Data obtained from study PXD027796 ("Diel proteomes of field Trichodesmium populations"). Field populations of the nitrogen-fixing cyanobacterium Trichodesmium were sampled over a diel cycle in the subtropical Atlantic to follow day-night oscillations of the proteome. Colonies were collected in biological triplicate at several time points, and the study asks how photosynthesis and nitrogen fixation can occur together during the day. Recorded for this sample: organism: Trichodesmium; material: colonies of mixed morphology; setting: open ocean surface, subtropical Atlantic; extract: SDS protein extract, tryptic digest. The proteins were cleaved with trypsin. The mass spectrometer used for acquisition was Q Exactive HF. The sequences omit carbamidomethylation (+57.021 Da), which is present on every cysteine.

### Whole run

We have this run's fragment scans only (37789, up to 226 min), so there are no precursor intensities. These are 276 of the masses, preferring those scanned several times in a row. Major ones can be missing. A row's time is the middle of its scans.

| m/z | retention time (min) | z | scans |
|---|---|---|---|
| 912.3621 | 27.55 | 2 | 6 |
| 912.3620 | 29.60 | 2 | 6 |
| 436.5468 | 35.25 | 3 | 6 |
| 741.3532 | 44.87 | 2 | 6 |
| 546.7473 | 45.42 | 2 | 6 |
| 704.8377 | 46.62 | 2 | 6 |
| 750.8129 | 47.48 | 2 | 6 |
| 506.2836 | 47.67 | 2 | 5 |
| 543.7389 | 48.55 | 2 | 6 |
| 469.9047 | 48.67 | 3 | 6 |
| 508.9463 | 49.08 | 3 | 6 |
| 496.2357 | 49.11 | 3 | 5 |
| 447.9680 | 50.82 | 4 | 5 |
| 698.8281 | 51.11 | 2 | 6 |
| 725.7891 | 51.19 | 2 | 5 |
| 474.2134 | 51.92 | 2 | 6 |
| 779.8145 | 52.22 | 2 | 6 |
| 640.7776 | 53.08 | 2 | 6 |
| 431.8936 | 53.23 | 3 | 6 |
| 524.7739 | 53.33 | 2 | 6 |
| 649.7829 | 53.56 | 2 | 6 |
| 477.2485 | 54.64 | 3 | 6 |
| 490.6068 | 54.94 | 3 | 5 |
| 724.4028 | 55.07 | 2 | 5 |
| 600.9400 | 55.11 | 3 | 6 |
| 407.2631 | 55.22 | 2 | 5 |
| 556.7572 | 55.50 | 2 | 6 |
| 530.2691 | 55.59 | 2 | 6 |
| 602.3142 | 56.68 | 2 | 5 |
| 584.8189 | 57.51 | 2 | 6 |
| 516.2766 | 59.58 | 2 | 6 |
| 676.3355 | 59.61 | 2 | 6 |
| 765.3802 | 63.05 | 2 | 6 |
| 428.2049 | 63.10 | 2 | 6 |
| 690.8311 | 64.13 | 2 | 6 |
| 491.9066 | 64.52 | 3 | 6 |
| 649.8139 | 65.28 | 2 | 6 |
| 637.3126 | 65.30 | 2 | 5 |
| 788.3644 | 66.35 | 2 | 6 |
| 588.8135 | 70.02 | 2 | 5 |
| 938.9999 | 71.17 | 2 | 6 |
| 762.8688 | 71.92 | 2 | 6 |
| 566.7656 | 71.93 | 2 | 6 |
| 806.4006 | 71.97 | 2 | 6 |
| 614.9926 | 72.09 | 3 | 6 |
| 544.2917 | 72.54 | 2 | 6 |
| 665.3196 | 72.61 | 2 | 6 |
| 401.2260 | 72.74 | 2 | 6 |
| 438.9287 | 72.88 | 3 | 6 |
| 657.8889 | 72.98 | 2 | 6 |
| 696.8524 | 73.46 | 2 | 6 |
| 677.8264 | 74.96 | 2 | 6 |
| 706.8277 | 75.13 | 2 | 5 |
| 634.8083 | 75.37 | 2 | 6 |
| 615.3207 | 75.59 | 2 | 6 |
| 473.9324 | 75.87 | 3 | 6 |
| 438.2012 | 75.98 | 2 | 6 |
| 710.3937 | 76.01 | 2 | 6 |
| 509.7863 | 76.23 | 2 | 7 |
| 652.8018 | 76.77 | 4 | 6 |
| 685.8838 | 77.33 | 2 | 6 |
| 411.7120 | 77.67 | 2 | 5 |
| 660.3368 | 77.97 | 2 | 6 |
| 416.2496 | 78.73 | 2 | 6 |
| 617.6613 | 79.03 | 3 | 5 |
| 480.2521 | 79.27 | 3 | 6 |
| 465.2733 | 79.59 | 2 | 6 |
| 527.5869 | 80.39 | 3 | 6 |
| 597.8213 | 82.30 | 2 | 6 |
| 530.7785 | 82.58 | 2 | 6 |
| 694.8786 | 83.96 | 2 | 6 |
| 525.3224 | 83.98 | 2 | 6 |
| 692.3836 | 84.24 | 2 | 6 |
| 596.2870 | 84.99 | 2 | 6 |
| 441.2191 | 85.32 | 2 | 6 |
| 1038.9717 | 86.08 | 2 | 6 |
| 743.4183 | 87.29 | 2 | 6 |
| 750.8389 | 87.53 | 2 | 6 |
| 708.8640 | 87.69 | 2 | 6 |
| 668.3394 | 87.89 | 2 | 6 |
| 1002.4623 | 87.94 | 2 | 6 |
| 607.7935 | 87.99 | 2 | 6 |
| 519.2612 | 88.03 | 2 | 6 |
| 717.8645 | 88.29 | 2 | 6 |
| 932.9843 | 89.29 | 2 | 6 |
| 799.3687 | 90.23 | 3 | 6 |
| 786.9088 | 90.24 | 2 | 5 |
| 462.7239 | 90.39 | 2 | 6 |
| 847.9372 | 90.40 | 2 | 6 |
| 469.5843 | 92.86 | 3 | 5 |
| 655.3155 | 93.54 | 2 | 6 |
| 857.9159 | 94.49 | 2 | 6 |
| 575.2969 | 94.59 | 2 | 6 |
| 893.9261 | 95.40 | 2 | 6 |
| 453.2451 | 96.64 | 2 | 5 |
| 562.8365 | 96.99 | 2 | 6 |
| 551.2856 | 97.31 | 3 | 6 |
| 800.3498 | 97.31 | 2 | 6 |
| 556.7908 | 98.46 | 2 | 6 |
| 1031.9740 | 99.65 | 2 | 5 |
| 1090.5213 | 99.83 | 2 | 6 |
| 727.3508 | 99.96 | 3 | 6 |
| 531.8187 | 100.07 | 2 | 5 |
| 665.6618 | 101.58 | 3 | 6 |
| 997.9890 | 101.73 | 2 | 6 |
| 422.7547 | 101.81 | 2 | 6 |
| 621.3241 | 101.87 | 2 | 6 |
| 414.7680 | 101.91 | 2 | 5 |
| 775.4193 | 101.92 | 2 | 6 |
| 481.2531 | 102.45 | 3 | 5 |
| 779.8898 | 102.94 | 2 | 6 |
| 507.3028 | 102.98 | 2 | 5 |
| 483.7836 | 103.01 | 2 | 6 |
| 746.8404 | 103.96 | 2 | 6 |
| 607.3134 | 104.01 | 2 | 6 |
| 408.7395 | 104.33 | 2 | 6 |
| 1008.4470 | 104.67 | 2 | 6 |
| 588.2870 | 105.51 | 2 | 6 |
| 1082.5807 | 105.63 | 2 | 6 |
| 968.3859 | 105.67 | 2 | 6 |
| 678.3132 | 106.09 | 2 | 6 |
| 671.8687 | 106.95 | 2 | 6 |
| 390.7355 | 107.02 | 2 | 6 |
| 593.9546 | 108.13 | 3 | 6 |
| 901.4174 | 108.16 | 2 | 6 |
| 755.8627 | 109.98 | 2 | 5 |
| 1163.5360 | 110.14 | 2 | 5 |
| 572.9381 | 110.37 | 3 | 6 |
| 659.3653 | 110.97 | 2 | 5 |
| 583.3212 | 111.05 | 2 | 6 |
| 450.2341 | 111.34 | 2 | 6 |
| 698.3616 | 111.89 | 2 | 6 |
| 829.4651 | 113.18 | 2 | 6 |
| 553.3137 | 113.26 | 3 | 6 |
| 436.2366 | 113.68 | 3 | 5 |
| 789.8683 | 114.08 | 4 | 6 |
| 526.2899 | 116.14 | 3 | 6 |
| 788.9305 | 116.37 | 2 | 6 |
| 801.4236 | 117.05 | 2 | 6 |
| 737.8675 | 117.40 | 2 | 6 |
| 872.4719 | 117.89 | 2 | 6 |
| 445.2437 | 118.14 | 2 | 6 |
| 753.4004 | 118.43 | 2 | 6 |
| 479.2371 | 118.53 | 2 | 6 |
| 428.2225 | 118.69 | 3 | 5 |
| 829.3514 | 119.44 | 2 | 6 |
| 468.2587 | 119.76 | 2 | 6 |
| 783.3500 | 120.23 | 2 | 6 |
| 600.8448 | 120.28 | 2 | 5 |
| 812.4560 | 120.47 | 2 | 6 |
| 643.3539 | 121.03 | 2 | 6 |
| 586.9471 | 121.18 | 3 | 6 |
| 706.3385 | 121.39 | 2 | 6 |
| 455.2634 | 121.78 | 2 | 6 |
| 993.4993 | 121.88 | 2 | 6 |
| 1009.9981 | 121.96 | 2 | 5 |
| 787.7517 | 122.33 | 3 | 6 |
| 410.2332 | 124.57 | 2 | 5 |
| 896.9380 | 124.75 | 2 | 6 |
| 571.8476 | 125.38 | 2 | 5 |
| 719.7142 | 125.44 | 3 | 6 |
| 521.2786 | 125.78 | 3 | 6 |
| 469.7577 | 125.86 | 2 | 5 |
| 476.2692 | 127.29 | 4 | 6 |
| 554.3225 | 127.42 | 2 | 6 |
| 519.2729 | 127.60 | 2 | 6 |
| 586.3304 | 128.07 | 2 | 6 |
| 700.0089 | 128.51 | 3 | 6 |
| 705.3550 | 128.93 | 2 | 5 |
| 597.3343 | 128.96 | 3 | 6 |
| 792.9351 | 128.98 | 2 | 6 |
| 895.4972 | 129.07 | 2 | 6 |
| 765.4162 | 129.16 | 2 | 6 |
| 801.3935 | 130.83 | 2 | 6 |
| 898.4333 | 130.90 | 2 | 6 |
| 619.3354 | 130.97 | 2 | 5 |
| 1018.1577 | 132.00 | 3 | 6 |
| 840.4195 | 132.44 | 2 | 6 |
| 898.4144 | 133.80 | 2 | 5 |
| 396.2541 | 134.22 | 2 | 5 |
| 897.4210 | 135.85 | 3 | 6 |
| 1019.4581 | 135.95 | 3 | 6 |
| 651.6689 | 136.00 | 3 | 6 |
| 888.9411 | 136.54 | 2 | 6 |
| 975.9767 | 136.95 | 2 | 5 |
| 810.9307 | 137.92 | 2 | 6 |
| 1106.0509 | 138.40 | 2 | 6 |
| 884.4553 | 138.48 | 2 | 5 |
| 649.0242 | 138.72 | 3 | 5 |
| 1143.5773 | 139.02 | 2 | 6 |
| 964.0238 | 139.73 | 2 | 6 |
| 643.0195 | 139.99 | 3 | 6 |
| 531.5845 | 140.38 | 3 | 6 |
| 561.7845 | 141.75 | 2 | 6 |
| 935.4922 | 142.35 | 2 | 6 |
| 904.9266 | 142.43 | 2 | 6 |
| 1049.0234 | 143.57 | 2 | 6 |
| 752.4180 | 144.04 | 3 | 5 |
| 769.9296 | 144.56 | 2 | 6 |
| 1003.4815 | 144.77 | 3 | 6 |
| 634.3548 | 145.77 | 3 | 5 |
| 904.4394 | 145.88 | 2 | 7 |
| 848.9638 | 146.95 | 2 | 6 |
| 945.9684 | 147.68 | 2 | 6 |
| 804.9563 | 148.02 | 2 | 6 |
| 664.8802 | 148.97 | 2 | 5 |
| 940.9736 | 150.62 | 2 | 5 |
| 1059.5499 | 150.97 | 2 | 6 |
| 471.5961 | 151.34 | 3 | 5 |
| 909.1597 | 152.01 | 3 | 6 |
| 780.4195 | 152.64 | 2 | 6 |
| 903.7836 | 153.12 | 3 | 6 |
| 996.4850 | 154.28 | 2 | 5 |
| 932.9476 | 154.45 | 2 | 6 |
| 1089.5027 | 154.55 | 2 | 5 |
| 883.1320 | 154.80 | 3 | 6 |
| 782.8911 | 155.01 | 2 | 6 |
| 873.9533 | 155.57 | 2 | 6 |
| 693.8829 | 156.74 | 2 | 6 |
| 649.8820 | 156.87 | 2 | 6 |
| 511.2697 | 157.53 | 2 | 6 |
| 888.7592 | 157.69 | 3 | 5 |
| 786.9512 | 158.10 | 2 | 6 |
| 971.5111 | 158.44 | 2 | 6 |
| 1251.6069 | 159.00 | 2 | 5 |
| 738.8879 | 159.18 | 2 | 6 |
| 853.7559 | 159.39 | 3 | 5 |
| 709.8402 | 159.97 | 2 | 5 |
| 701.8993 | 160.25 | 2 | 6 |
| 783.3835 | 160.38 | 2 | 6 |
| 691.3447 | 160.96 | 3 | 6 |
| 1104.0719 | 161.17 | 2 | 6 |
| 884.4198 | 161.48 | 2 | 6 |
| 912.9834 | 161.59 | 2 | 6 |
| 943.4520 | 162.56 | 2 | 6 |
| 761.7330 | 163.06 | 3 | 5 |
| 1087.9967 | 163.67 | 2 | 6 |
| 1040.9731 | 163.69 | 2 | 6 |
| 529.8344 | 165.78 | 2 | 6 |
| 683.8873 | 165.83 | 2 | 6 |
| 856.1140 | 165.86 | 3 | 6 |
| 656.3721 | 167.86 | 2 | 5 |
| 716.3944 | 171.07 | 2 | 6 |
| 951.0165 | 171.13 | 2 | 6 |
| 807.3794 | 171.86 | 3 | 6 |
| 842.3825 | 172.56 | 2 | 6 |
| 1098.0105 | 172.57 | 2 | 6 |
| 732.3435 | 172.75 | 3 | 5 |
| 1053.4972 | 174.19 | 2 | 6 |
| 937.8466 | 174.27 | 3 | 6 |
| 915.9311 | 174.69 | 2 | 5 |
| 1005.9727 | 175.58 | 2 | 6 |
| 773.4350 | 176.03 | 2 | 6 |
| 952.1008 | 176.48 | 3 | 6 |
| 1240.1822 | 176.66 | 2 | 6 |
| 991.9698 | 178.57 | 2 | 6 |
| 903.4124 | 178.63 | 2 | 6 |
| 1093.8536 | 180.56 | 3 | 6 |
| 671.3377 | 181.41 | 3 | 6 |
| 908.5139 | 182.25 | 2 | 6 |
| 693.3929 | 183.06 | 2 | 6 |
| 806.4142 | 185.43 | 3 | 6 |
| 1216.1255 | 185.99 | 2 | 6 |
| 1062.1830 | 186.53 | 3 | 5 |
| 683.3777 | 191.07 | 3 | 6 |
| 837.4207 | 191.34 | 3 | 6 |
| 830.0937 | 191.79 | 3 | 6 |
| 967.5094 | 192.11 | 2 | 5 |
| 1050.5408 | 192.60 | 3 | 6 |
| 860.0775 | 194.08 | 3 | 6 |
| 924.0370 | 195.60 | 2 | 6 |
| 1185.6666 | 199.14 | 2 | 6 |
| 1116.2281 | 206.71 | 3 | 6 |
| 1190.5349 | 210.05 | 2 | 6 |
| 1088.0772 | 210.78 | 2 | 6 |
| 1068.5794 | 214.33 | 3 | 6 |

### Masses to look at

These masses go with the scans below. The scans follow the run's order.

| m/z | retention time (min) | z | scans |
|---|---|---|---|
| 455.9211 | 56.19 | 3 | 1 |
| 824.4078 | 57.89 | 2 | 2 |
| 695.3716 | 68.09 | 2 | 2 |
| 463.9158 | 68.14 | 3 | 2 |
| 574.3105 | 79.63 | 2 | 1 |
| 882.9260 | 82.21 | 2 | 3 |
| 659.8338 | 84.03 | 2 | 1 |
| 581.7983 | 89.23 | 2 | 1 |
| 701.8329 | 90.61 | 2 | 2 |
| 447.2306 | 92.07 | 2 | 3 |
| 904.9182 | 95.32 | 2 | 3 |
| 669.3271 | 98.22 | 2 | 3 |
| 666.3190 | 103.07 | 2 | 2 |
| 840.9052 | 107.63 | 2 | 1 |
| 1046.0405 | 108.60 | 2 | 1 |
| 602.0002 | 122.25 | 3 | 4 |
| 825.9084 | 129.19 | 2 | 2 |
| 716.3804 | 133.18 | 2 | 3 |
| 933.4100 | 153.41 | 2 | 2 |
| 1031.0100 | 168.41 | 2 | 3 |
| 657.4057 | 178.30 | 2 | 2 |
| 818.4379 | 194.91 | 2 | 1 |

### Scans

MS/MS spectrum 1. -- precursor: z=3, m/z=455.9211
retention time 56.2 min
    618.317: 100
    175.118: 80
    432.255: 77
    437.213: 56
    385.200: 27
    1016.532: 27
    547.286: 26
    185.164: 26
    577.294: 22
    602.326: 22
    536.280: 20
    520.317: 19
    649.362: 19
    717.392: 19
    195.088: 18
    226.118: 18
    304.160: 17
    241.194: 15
Peptide candidates:
#1 VLHGLEVADKER - very strong, 99%
Ion assignments: y1 at 175.118, a2 at 185.164, internal-HG at 195.088, y2 at 304.160, y10+++ at 385.200, y3 at 432.255, internal-HGLE at 437.213, b5 at 520.317, y4 at 547.286, y10++ at 577.294, y5 at 618.317, b6 at 649.362, y6 at 717.392, y9 at 1016.532

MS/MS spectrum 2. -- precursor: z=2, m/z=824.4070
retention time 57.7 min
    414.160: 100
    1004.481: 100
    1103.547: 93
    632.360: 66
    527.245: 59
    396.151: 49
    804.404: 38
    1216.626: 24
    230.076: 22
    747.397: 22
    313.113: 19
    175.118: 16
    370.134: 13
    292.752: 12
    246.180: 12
Peptide candidates:
#1 DNTTIVAEGN(deam)EKEVK - very strong, 98%
Ion assignments: b2 at 230.076, y2 at 246.180, b3-H2O at 313.113, b4-H2O at 414.160, b5-H2O at 527.245, y5 at 632.360, y7 at 804.404, y9 at 1004.481, y10 at 1103.547, y11 at 1216.626

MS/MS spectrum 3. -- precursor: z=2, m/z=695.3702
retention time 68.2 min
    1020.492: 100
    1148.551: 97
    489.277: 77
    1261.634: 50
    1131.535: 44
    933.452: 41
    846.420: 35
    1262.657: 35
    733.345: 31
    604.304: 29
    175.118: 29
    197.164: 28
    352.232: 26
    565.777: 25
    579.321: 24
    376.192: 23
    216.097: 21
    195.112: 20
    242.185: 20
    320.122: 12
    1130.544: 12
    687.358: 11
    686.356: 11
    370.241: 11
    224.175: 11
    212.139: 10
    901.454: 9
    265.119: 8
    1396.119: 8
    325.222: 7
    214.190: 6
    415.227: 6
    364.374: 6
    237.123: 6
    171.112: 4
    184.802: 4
Peptide candidates:
#1 KIQSSLEDISNR - very strong, 99%
Ion assignments: y1 at 175.118, a2 at 214.190, internal-QS at 216.097, b2-H2O at 224.175, b2 at 242.185, b3-H2O at 352.232, b3 at 370.241, y3 at 376.192, y4 at 489.277, y10-H2O++ at 565.777, y5 at 604.304, precursor-H2O++ at 686.356, y6 at 733.345, y7 at 846.420, b8 at 901.454, y8 at 933.452, y9 at 1020.492, y10-H2O at 1130.544, y10 at 1148.551, y11 at 1261.634

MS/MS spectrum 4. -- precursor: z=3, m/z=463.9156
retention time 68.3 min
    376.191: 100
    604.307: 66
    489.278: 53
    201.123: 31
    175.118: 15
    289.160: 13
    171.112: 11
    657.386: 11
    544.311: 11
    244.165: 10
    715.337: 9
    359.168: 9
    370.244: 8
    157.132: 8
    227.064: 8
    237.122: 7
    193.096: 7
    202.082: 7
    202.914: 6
Same neutral mass as scan 3, in a different charge state and at about the same time. Shared peaks include scan 3's b3, y1, y3, y4 and y5.
Peptide candidates:
#1 KIQSSLEDISNR - very strong, 99%
Ion assignments: y1 at 175.118, internal-SL at 201.123, internal-SN at 202.082, y2 at 289.160, y3-NH3 at 359.168, b3 at 370.244, y3 at 376.191, y4 at 489.278, b5 at 544.311, y5 at 604.307, b6 at 657.386, y6-H2O at 715.337

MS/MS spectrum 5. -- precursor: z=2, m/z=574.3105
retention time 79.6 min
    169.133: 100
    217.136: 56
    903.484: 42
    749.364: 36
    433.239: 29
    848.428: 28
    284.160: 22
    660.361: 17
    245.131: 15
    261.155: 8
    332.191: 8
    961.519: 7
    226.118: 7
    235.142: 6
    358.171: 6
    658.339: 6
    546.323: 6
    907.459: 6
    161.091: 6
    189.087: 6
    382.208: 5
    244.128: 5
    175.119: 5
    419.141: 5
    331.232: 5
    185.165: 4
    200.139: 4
Peptide candidates:
#1 LMSGVNITANK - very strong, 99%
Ion assignments: a2 at 217.136, y2-NH3 at 244.128, b2 at 245.131, y2 at 261.155, y3 at 332.191, internal-SGVN at 358.171, y4 at 433.239, y5 at 546.323, y6 at 660.361, y9 at 903.484

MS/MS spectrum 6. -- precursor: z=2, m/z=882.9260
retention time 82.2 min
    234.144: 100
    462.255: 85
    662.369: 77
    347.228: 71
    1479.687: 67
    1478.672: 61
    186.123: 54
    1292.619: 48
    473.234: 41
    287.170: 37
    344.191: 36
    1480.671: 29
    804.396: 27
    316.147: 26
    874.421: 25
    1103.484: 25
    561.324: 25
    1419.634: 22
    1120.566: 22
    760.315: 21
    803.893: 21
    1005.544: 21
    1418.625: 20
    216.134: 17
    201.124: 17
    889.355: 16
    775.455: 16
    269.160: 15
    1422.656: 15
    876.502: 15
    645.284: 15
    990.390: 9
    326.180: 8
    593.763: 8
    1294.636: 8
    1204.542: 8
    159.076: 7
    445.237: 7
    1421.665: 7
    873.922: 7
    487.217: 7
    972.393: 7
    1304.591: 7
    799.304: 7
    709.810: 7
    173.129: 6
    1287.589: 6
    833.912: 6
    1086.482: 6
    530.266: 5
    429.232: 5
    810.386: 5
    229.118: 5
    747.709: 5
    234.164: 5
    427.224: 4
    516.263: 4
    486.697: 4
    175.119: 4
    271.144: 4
Peptide candidates: no peptide assigned

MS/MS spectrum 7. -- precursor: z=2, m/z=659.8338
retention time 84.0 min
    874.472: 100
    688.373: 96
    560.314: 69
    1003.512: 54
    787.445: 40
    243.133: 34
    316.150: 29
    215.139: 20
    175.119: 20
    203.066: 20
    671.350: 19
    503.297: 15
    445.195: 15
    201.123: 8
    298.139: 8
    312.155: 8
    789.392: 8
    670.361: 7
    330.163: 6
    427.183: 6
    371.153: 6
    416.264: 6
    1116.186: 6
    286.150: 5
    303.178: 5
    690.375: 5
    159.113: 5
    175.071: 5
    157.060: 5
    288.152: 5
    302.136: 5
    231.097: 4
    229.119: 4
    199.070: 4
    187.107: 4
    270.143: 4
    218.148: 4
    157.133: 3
Peptide candidates:
#1 SDLESVQGSLQR - weak, 50%
#2 SDLESVQGSIQR - weak, 50%
Mass alone cannot separate the I and L versions.
Ion assignments (best match): internal-SV-CO at 159.113, a2 at 175.071, y1 at 175.119, internal-SV at 187.107, internal-SL at 201.123, b2 at 203.066, internal-LE-CO at 215.139, internal-DL at 229.119, internal-LE at 243.133, y2-NH3 at 286.150, a3 at 288.152, b3-H2O at 298.139, y2 at 303.178, internal-LES-H2O at 312.155, b3 at 316.150, internal-LES at 330.163, y3 at 416.264, b4-H2O at 427.183, b4 at 445.195, y4 at 503.297, y5 at 560.314, y6-H2O at 670.361, y6-NH3 at 671.350, y6 at 688.373, y7 at 787.445, y8 at 874.472, y9 at 1003.512

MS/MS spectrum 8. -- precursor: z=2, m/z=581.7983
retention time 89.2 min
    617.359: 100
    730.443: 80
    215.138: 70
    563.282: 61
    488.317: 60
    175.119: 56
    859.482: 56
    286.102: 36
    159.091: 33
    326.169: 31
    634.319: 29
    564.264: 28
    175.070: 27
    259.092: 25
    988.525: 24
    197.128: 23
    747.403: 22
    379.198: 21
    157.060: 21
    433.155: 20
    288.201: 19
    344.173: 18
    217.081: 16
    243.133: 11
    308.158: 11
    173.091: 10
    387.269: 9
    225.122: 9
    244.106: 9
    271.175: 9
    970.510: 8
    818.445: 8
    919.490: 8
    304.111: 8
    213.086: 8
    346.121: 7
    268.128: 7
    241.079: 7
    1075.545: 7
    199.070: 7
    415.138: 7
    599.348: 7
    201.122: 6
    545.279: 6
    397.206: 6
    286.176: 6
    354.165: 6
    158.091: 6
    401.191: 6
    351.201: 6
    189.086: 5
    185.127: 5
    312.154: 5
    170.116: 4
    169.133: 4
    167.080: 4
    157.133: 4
Peptide candidates:
#1 SSEEIETVIR - very strong, 99%
Ion assignments: b2-H2O at 157.060, y1-NH3 at 158.091, b2 at 175.070, y1 at 175.119, internal-SE-CO at 189.086, internal-SE-H2O at 199.070, internal-TV at 201.122, internal-EI-CO at 215.138, internal-SE at 217.081, internal-EI-H2O at 225.122, internal-EE-H2O at 241.079, internal-EI at 243.133, internal-EE at 259.092, y2-NH3 at 271.175, b3-H2O at 286.102, y2 at 288.201, b3 at 304.111, internal-SEE at 346.121, y3 at 387.269, b4 at 433.155, y4 at 488.317, y5-H2O at 599.348, y5 at 617.359, y6 at 730.443, y7 at 859.482, y8-H2O at 970.510, y8 at 988.525

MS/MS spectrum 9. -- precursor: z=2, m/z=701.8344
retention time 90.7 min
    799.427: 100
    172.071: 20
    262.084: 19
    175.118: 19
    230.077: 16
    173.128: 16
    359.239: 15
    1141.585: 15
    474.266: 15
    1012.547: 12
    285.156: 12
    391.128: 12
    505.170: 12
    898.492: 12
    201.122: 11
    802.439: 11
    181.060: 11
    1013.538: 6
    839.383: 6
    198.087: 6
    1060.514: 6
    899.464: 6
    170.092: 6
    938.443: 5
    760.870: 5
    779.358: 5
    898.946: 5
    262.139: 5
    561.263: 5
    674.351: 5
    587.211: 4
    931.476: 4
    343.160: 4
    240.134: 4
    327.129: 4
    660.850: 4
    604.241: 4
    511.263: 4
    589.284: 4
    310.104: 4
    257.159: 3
Peptide candidates:
#1 NM(ox)ENVPIDDAIR - very strong, 99%
Ion assignments: y1 at 175.118, b2-CH4SO at 198.087, b2 at 262.084, b3-CH4SO at 327.129, internal-ENV at 343.160, y3 at 359.239, b3 at 391.128, y4 at 474.266, b4 at 505.170, b5-NH3 at 587.211, y5 at 589.284, b5 at 604.241, y7 at 799.427, y8 at 898.492, y9 at 1012.547, y10 at 1141.585

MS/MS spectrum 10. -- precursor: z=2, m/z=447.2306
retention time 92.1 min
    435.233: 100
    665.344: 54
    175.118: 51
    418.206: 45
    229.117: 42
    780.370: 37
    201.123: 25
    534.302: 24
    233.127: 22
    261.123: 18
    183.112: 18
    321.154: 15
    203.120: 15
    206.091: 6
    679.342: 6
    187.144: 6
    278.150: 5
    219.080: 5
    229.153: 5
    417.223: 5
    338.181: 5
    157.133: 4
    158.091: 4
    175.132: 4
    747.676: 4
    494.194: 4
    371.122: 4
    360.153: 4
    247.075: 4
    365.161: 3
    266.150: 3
Peptide candidates:
#1 LDMVPYR - very strong, 99%
Ion assignments: y1-NH3 at 158.091, y1 at 175.118, a2 at 201.123, internal-DM-CO at 219.080, b2 at 229.117, internal-PY-CO at 233.127, internal-DM at 247.075, internal-PY at 261.123, y2-NH3 at 321.154, y2 at 338.181, y3-H2O at 417.223, y3-NH3 at 418.206, y3 at 435.233, y4 at 534.302, y5 at 665.344, y6 at 780.370

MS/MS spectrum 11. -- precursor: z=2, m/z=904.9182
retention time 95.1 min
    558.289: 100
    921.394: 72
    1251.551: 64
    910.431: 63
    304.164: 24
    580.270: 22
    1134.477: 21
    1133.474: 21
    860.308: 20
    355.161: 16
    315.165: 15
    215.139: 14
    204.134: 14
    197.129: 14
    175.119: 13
Peptide candidates:
#1 LTVGYAAPDPEDPQEGK plus a sodium ion in place of a proton (+21.982 Da), site not determined - weak, 40%
Ion assignments: b2-H2O at 197.129, y2 at 204.134, b2 at 215.139, y3-H2O at 315.165, internal-PQE at 355.161, y5 at 558.289, y8 at 921.394, y10 at 1133.474, y10 M+1 at 1134.477, b12 at 1251.551

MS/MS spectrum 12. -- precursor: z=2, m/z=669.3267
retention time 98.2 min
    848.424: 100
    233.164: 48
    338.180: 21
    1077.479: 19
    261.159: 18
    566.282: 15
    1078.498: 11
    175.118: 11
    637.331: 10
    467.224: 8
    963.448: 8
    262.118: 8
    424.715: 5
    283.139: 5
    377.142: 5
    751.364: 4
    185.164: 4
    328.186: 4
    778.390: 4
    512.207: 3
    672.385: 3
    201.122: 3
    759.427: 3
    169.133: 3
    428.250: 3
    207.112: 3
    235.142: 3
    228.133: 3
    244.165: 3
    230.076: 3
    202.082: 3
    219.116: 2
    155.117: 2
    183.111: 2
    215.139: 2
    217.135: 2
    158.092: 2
Peptide candidates:
#1 LFNDPNAVEYR - very strong, 99%
Ion assignments: y1-NH3 at 158.092, y1 at 175.118, internal-ND-CO at 202.082, internal-ND at 230.076, a2 at 233.164, b2 at 261.159, internal-FN at 262.118, internal-PNA at 283.139, y2 at 338.180, internal-FND at 377.142, y7++ at 424.715, y3 at 467.224, y5 at 637.331, y6 at 751.364, y7 at 848.424, y8 at 963.448, y9 at 1077.479

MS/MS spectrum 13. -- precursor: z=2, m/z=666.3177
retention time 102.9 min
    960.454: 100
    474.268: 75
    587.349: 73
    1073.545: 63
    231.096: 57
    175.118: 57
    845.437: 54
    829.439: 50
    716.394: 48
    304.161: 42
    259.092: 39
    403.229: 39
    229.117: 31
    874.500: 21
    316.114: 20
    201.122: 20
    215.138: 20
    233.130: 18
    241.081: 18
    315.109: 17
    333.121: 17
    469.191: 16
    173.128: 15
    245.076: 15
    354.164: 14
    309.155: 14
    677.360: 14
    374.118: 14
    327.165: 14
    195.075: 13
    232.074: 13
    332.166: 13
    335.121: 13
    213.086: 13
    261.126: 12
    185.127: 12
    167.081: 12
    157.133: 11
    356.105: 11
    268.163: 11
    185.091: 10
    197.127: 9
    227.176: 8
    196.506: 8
Peptide candidates:
#1 EELDEELAVER - very strong, 99%
Ion assignments: internal-LA-CO at 157.133, y1 at 175.118, internal-LA at 185.127, internal-LD-CO at 201.122, internal-LD at 229.117, a2 at 231.096, b2-H2O at 241.081, internal-DE at 245.076, b2 at 259.092, y2 at 304.161, b3-H2O at 354.164, internal-DEE-H2O at 356.105, internal-DEE at 374.118, y3 at 403.229, b4-H2O at 469.191, y4 at 474.268, y5 at 587.349, y6 at 716.394, y7 at 845.437, y8 at 960.454, y9 at 1073.545

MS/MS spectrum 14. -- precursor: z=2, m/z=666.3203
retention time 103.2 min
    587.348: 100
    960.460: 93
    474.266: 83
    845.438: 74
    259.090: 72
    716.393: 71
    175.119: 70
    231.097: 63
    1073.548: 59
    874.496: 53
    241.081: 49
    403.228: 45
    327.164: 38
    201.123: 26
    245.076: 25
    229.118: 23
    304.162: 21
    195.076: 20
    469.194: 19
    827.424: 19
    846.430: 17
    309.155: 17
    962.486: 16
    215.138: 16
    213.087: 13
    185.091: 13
Same precursor as scan 13 and at about the same time. Recurring here: scan 13's y2, y3, y4, y5, y6, y7, y8 and y9.
Peptide candidates:
#1 EELDEELAVER - very strong, 99%
Ion assignments: y1 at 175.119, internal-LD-CO at 201.123, internal-LD at 229.118, a2 at 231.097, b2-H2O at 241.081, internal-DE at 245.076, b2 at 259.090, y2 at 304.162, y3 at 403.228, b4-H2O at 469.194, y4 at 474.266, y5 at 587.348, y6 at 716.393, y7-H2O at 827.424, y7 at 845.438, y8 at 960.460, y9 at 1073.548

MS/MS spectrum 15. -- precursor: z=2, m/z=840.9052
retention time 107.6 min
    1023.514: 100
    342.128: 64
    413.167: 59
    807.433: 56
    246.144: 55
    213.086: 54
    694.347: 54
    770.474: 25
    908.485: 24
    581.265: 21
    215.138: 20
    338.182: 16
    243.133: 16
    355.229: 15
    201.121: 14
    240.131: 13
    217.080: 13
Peptide candidates:
#1 LSHDQLLTDPDEAVQ - very strong, 99%
Ion assignments: b2 at 201.121, internal-DP at 213.086, internal-LT at 215.138, internal-TD at 217.080, y2 at 246.144, b3 at 338.182, internal-PDE at 342.128, internal-PDEA at 413.167, b5 at 581.265, b6 at 694.347, b7 at 807.433, b8 at 908.485, b9 at 1023.514

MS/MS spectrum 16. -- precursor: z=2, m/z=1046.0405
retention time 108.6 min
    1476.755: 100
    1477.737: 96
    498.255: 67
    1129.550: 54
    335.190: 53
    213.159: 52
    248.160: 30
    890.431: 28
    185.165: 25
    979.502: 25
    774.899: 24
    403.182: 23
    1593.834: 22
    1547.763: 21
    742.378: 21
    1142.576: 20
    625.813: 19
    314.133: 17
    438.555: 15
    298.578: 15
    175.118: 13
Peptide candidates:
#1 IVTTEAPIHSSNVMLYSTK - very strong, 99%
Ion assignments: a2 at 185.165, b2 at 213.159, y2 at 248.160, y3 at 335.190, internal-TTEA at 403.182, y4 at 498.255, b12++ at 625.813, y6 at 742.378, y10 at 1129.550, y13 at 1476.755, y14 at 1547.763, b15 at 1593.834

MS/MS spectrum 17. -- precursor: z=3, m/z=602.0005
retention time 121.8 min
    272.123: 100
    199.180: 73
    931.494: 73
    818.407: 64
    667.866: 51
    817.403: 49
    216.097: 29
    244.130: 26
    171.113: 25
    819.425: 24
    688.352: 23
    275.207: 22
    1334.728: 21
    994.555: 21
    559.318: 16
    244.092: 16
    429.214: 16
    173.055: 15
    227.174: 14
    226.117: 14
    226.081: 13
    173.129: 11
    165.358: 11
Peptide candidates: no confident match

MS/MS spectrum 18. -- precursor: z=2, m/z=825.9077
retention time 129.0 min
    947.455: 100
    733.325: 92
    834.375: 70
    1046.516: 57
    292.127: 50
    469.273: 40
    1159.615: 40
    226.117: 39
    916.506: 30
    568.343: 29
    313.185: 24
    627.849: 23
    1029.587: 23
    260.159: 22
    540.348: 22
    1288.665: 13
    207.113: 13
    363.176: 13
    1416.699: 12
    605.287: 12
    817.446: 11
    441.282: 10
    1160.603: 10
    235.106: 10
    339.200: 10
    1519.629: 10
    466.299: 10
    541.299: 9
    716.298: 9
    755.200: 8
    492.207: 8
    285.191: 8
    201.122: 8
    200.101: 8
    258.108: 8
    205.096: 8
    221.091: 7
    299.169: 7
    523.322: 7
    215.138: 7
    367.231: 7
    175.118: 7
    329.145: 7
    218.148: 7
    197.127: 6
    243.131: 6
Peptide candidates:
#1 AYGAELVLTPGS(fo)EGMK - moderate, 70%
Ion assignments: internal-LT-H2O at 197.127, a2 at 207.113, internal-LT at 215.138, internal-YG at 221.091, b2 at 235.106, internal-GAE at 258.108, b3 at 292.127, b5 at 492.207, b6 at 605.287, y7-NH3 at 716.298, y7 at 733.325, b8 at 817.446, y8 at 834.375, y9 at 947.455, y10 at 1046.516, y11 at 1159.615, y12 at 1288.665, y14 at 1416.699

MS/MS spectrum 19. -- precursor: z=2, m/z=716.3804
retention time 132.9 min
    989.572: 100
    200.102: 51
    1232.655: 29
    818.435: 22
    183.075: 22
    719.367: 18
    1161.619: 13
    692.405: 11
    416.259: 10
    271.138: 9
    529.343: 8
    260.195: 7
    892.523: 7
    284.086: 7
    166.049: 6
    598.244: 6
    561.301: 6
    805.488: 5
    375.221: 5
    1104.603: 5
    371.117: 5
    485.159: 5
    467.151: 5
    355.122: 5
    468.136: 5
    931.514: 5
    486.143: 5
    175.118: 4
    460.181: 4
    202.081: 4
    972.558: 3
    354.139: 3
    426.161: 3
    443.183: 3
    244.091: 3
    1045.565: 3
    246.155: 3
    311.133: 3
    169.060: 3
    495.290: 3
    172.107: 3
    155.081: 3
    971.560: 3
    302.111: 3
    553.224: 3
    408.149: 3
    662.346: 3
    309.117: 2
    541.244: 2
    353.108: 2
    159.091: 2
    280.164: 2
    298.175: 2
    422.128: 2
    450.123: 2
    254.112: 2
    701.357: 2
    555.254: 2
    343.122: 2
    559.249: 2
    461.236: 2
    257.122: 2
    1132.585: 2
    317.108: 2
Peptide candidates: unassigned

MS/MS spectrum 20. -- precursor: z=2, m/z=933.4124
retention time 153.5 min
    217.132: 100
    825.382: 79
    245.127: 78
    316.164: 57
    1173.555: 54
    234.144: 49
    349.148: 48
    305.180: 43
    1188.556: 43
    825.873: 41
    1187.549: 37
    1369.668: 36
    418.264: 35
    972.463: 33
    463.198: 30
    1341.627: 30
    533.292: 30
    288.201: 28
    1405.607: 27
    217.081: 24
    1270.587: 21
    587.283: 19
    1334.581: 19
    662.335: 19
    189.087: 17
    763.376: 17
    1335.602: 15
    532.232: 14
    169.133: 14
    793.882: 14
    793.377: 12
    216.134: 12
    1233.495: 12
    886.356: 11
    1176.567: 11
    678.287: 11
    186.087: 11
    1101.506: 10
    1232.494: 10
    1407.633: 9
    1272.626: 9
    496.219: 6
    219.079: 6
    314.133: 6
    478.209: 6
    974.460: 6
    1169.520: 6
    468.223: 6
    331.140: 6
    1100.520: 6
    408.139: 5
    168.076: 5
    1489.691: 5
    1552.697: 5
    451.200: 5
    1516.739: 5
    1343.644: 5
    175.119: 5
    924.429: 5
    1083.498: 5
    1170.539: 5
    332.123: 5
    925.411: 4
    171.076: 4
Peptide candidates: no confident match

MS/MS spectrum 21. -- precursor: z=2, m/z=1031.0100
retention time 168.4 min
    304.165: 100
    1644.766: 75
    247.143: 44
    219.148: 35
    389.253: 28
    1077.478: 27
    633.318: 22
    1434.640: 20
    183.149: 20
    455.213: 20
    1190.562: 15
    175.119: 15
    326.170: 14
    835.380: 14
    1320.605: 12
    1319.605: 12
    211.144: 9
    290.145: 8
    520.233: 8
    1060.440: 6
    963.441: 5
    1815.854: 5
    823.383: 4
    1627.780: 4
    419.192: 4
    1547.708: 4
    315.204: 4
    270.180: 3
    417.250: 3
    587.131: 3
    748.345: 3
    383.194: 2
Peptide candidates:
#1 FVGLPIDEINQSDLTEDR - very strong, 99%
Ion assignments: y1 at 175.119, internal-LP-CO at 183.149, internal-LP at 211.144, a2 at 219.148, b2 at 247.143, internal-VGL at 270.180, y2 at 290.145, b3 at 304.165, internal-PID at 326.170, a4 at 389.253, b4 at 417.250, y3 at 419.192, internal-PIDE at 455.213, y4 at 520.233, y5 at 633.318, y6 at 748.345, y7 at 835.380, y8 at 963.441, y9 at 1077.478, y10 at 1190.562, y11 at 1319.605, y11 M+1 at 1320.605, y12 at 1434.640, y13 at 1547.708, y14 at 1644.766

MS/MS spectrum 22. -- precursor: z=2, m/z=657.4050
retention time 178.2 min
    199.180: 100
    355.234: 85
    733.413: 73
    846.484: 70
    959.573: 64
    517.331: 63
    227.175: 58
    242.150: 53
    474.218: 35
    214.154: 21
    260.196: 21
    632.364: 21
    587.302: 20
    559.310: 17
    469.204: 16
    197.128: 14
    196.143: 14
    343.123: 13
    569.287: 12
Peptide candidates:
#1 LAGLIGNR(me)TSK(me)R - very weak, 25%
#2 LAGLIGNR(me)TSKR(me) - very weak, 5%
The site of the modification is ambiguous.
Ion assignments (best match): a3 at 214.154, b3 at 242.150, b4 at 355.234, y7 at 846.484, y8 at 959.573

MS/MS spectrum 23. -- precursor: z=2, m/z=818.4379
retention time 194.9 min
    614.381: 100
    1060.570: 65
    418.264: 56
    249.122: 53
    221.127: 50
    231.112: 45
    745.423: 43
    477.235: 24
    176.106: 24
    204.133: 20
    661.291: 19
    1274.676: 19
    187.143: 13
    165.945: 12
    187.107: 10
Peptide candidates:
#1 FTIDVSDLMPVTLGK - very strong, 99%
Ion assignments: y2-NH3 at 187.107, y2 at 204.133, a2 at 221.127, b2-H2O at 231.112, b2 at 249.122, y4 at 418.264, b4 at 477.235, y6 at 614.381, y7 at 745.423, y10 at 1060.570, y12 at 1274.676

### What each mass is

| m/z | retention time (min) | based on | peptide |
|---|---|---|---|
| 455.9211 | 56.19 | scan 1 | VLHGLEVADKER |
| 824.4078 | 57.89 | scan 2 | DNTTIVAEGN(deam)EKEVK |
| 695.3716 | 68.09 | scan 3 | KIQSSLEDISNR |
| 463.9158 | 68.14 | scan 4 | KIQSSLEDISNR |
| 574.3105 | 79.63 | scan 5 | LMSGVNITANK |
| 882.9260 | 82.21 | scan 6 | unknown |
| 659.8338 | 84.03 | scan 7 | SDLESVQGSLQR (I or L uncertain) |
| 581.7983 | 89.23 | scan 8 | SSEEIETVIR |
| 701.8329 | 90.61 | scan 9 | NM(ox)ENVPIDDAIR |
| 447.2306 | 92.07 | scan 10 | LDMVPYR |
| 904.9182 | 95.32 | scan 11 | LTVGYAAPDPEDPQEGK with a sodium ion in place of a proton (+21.982 Da); the site is not settled (only a guess) |
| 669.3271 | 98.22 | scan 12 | LFNDPNAVEYR |
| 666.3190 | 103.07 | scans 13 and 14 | EELDEELAVER |
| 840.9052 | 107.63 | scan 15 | LSHDQLLTDPDEAVQ |
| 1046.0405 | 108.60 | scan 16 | IVTTEAPIHSSNVMLYSTK |
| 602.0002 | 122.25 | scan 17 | unknown |
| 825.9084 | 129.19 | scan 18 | AYGAELVLTPGS(fo)EGMK (uncertain) |
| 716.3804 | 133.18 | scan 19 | unknown |
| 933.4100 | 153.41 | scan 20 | unknown |
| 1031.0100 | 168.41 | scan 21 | FVGLPIDEINQSDLTEDR |
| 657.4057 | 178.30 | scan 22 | LAGLIGNR(me)TSK(me)R (only a guess) |
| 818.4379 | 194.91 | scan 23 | FTIDVSDLMPVTLGK |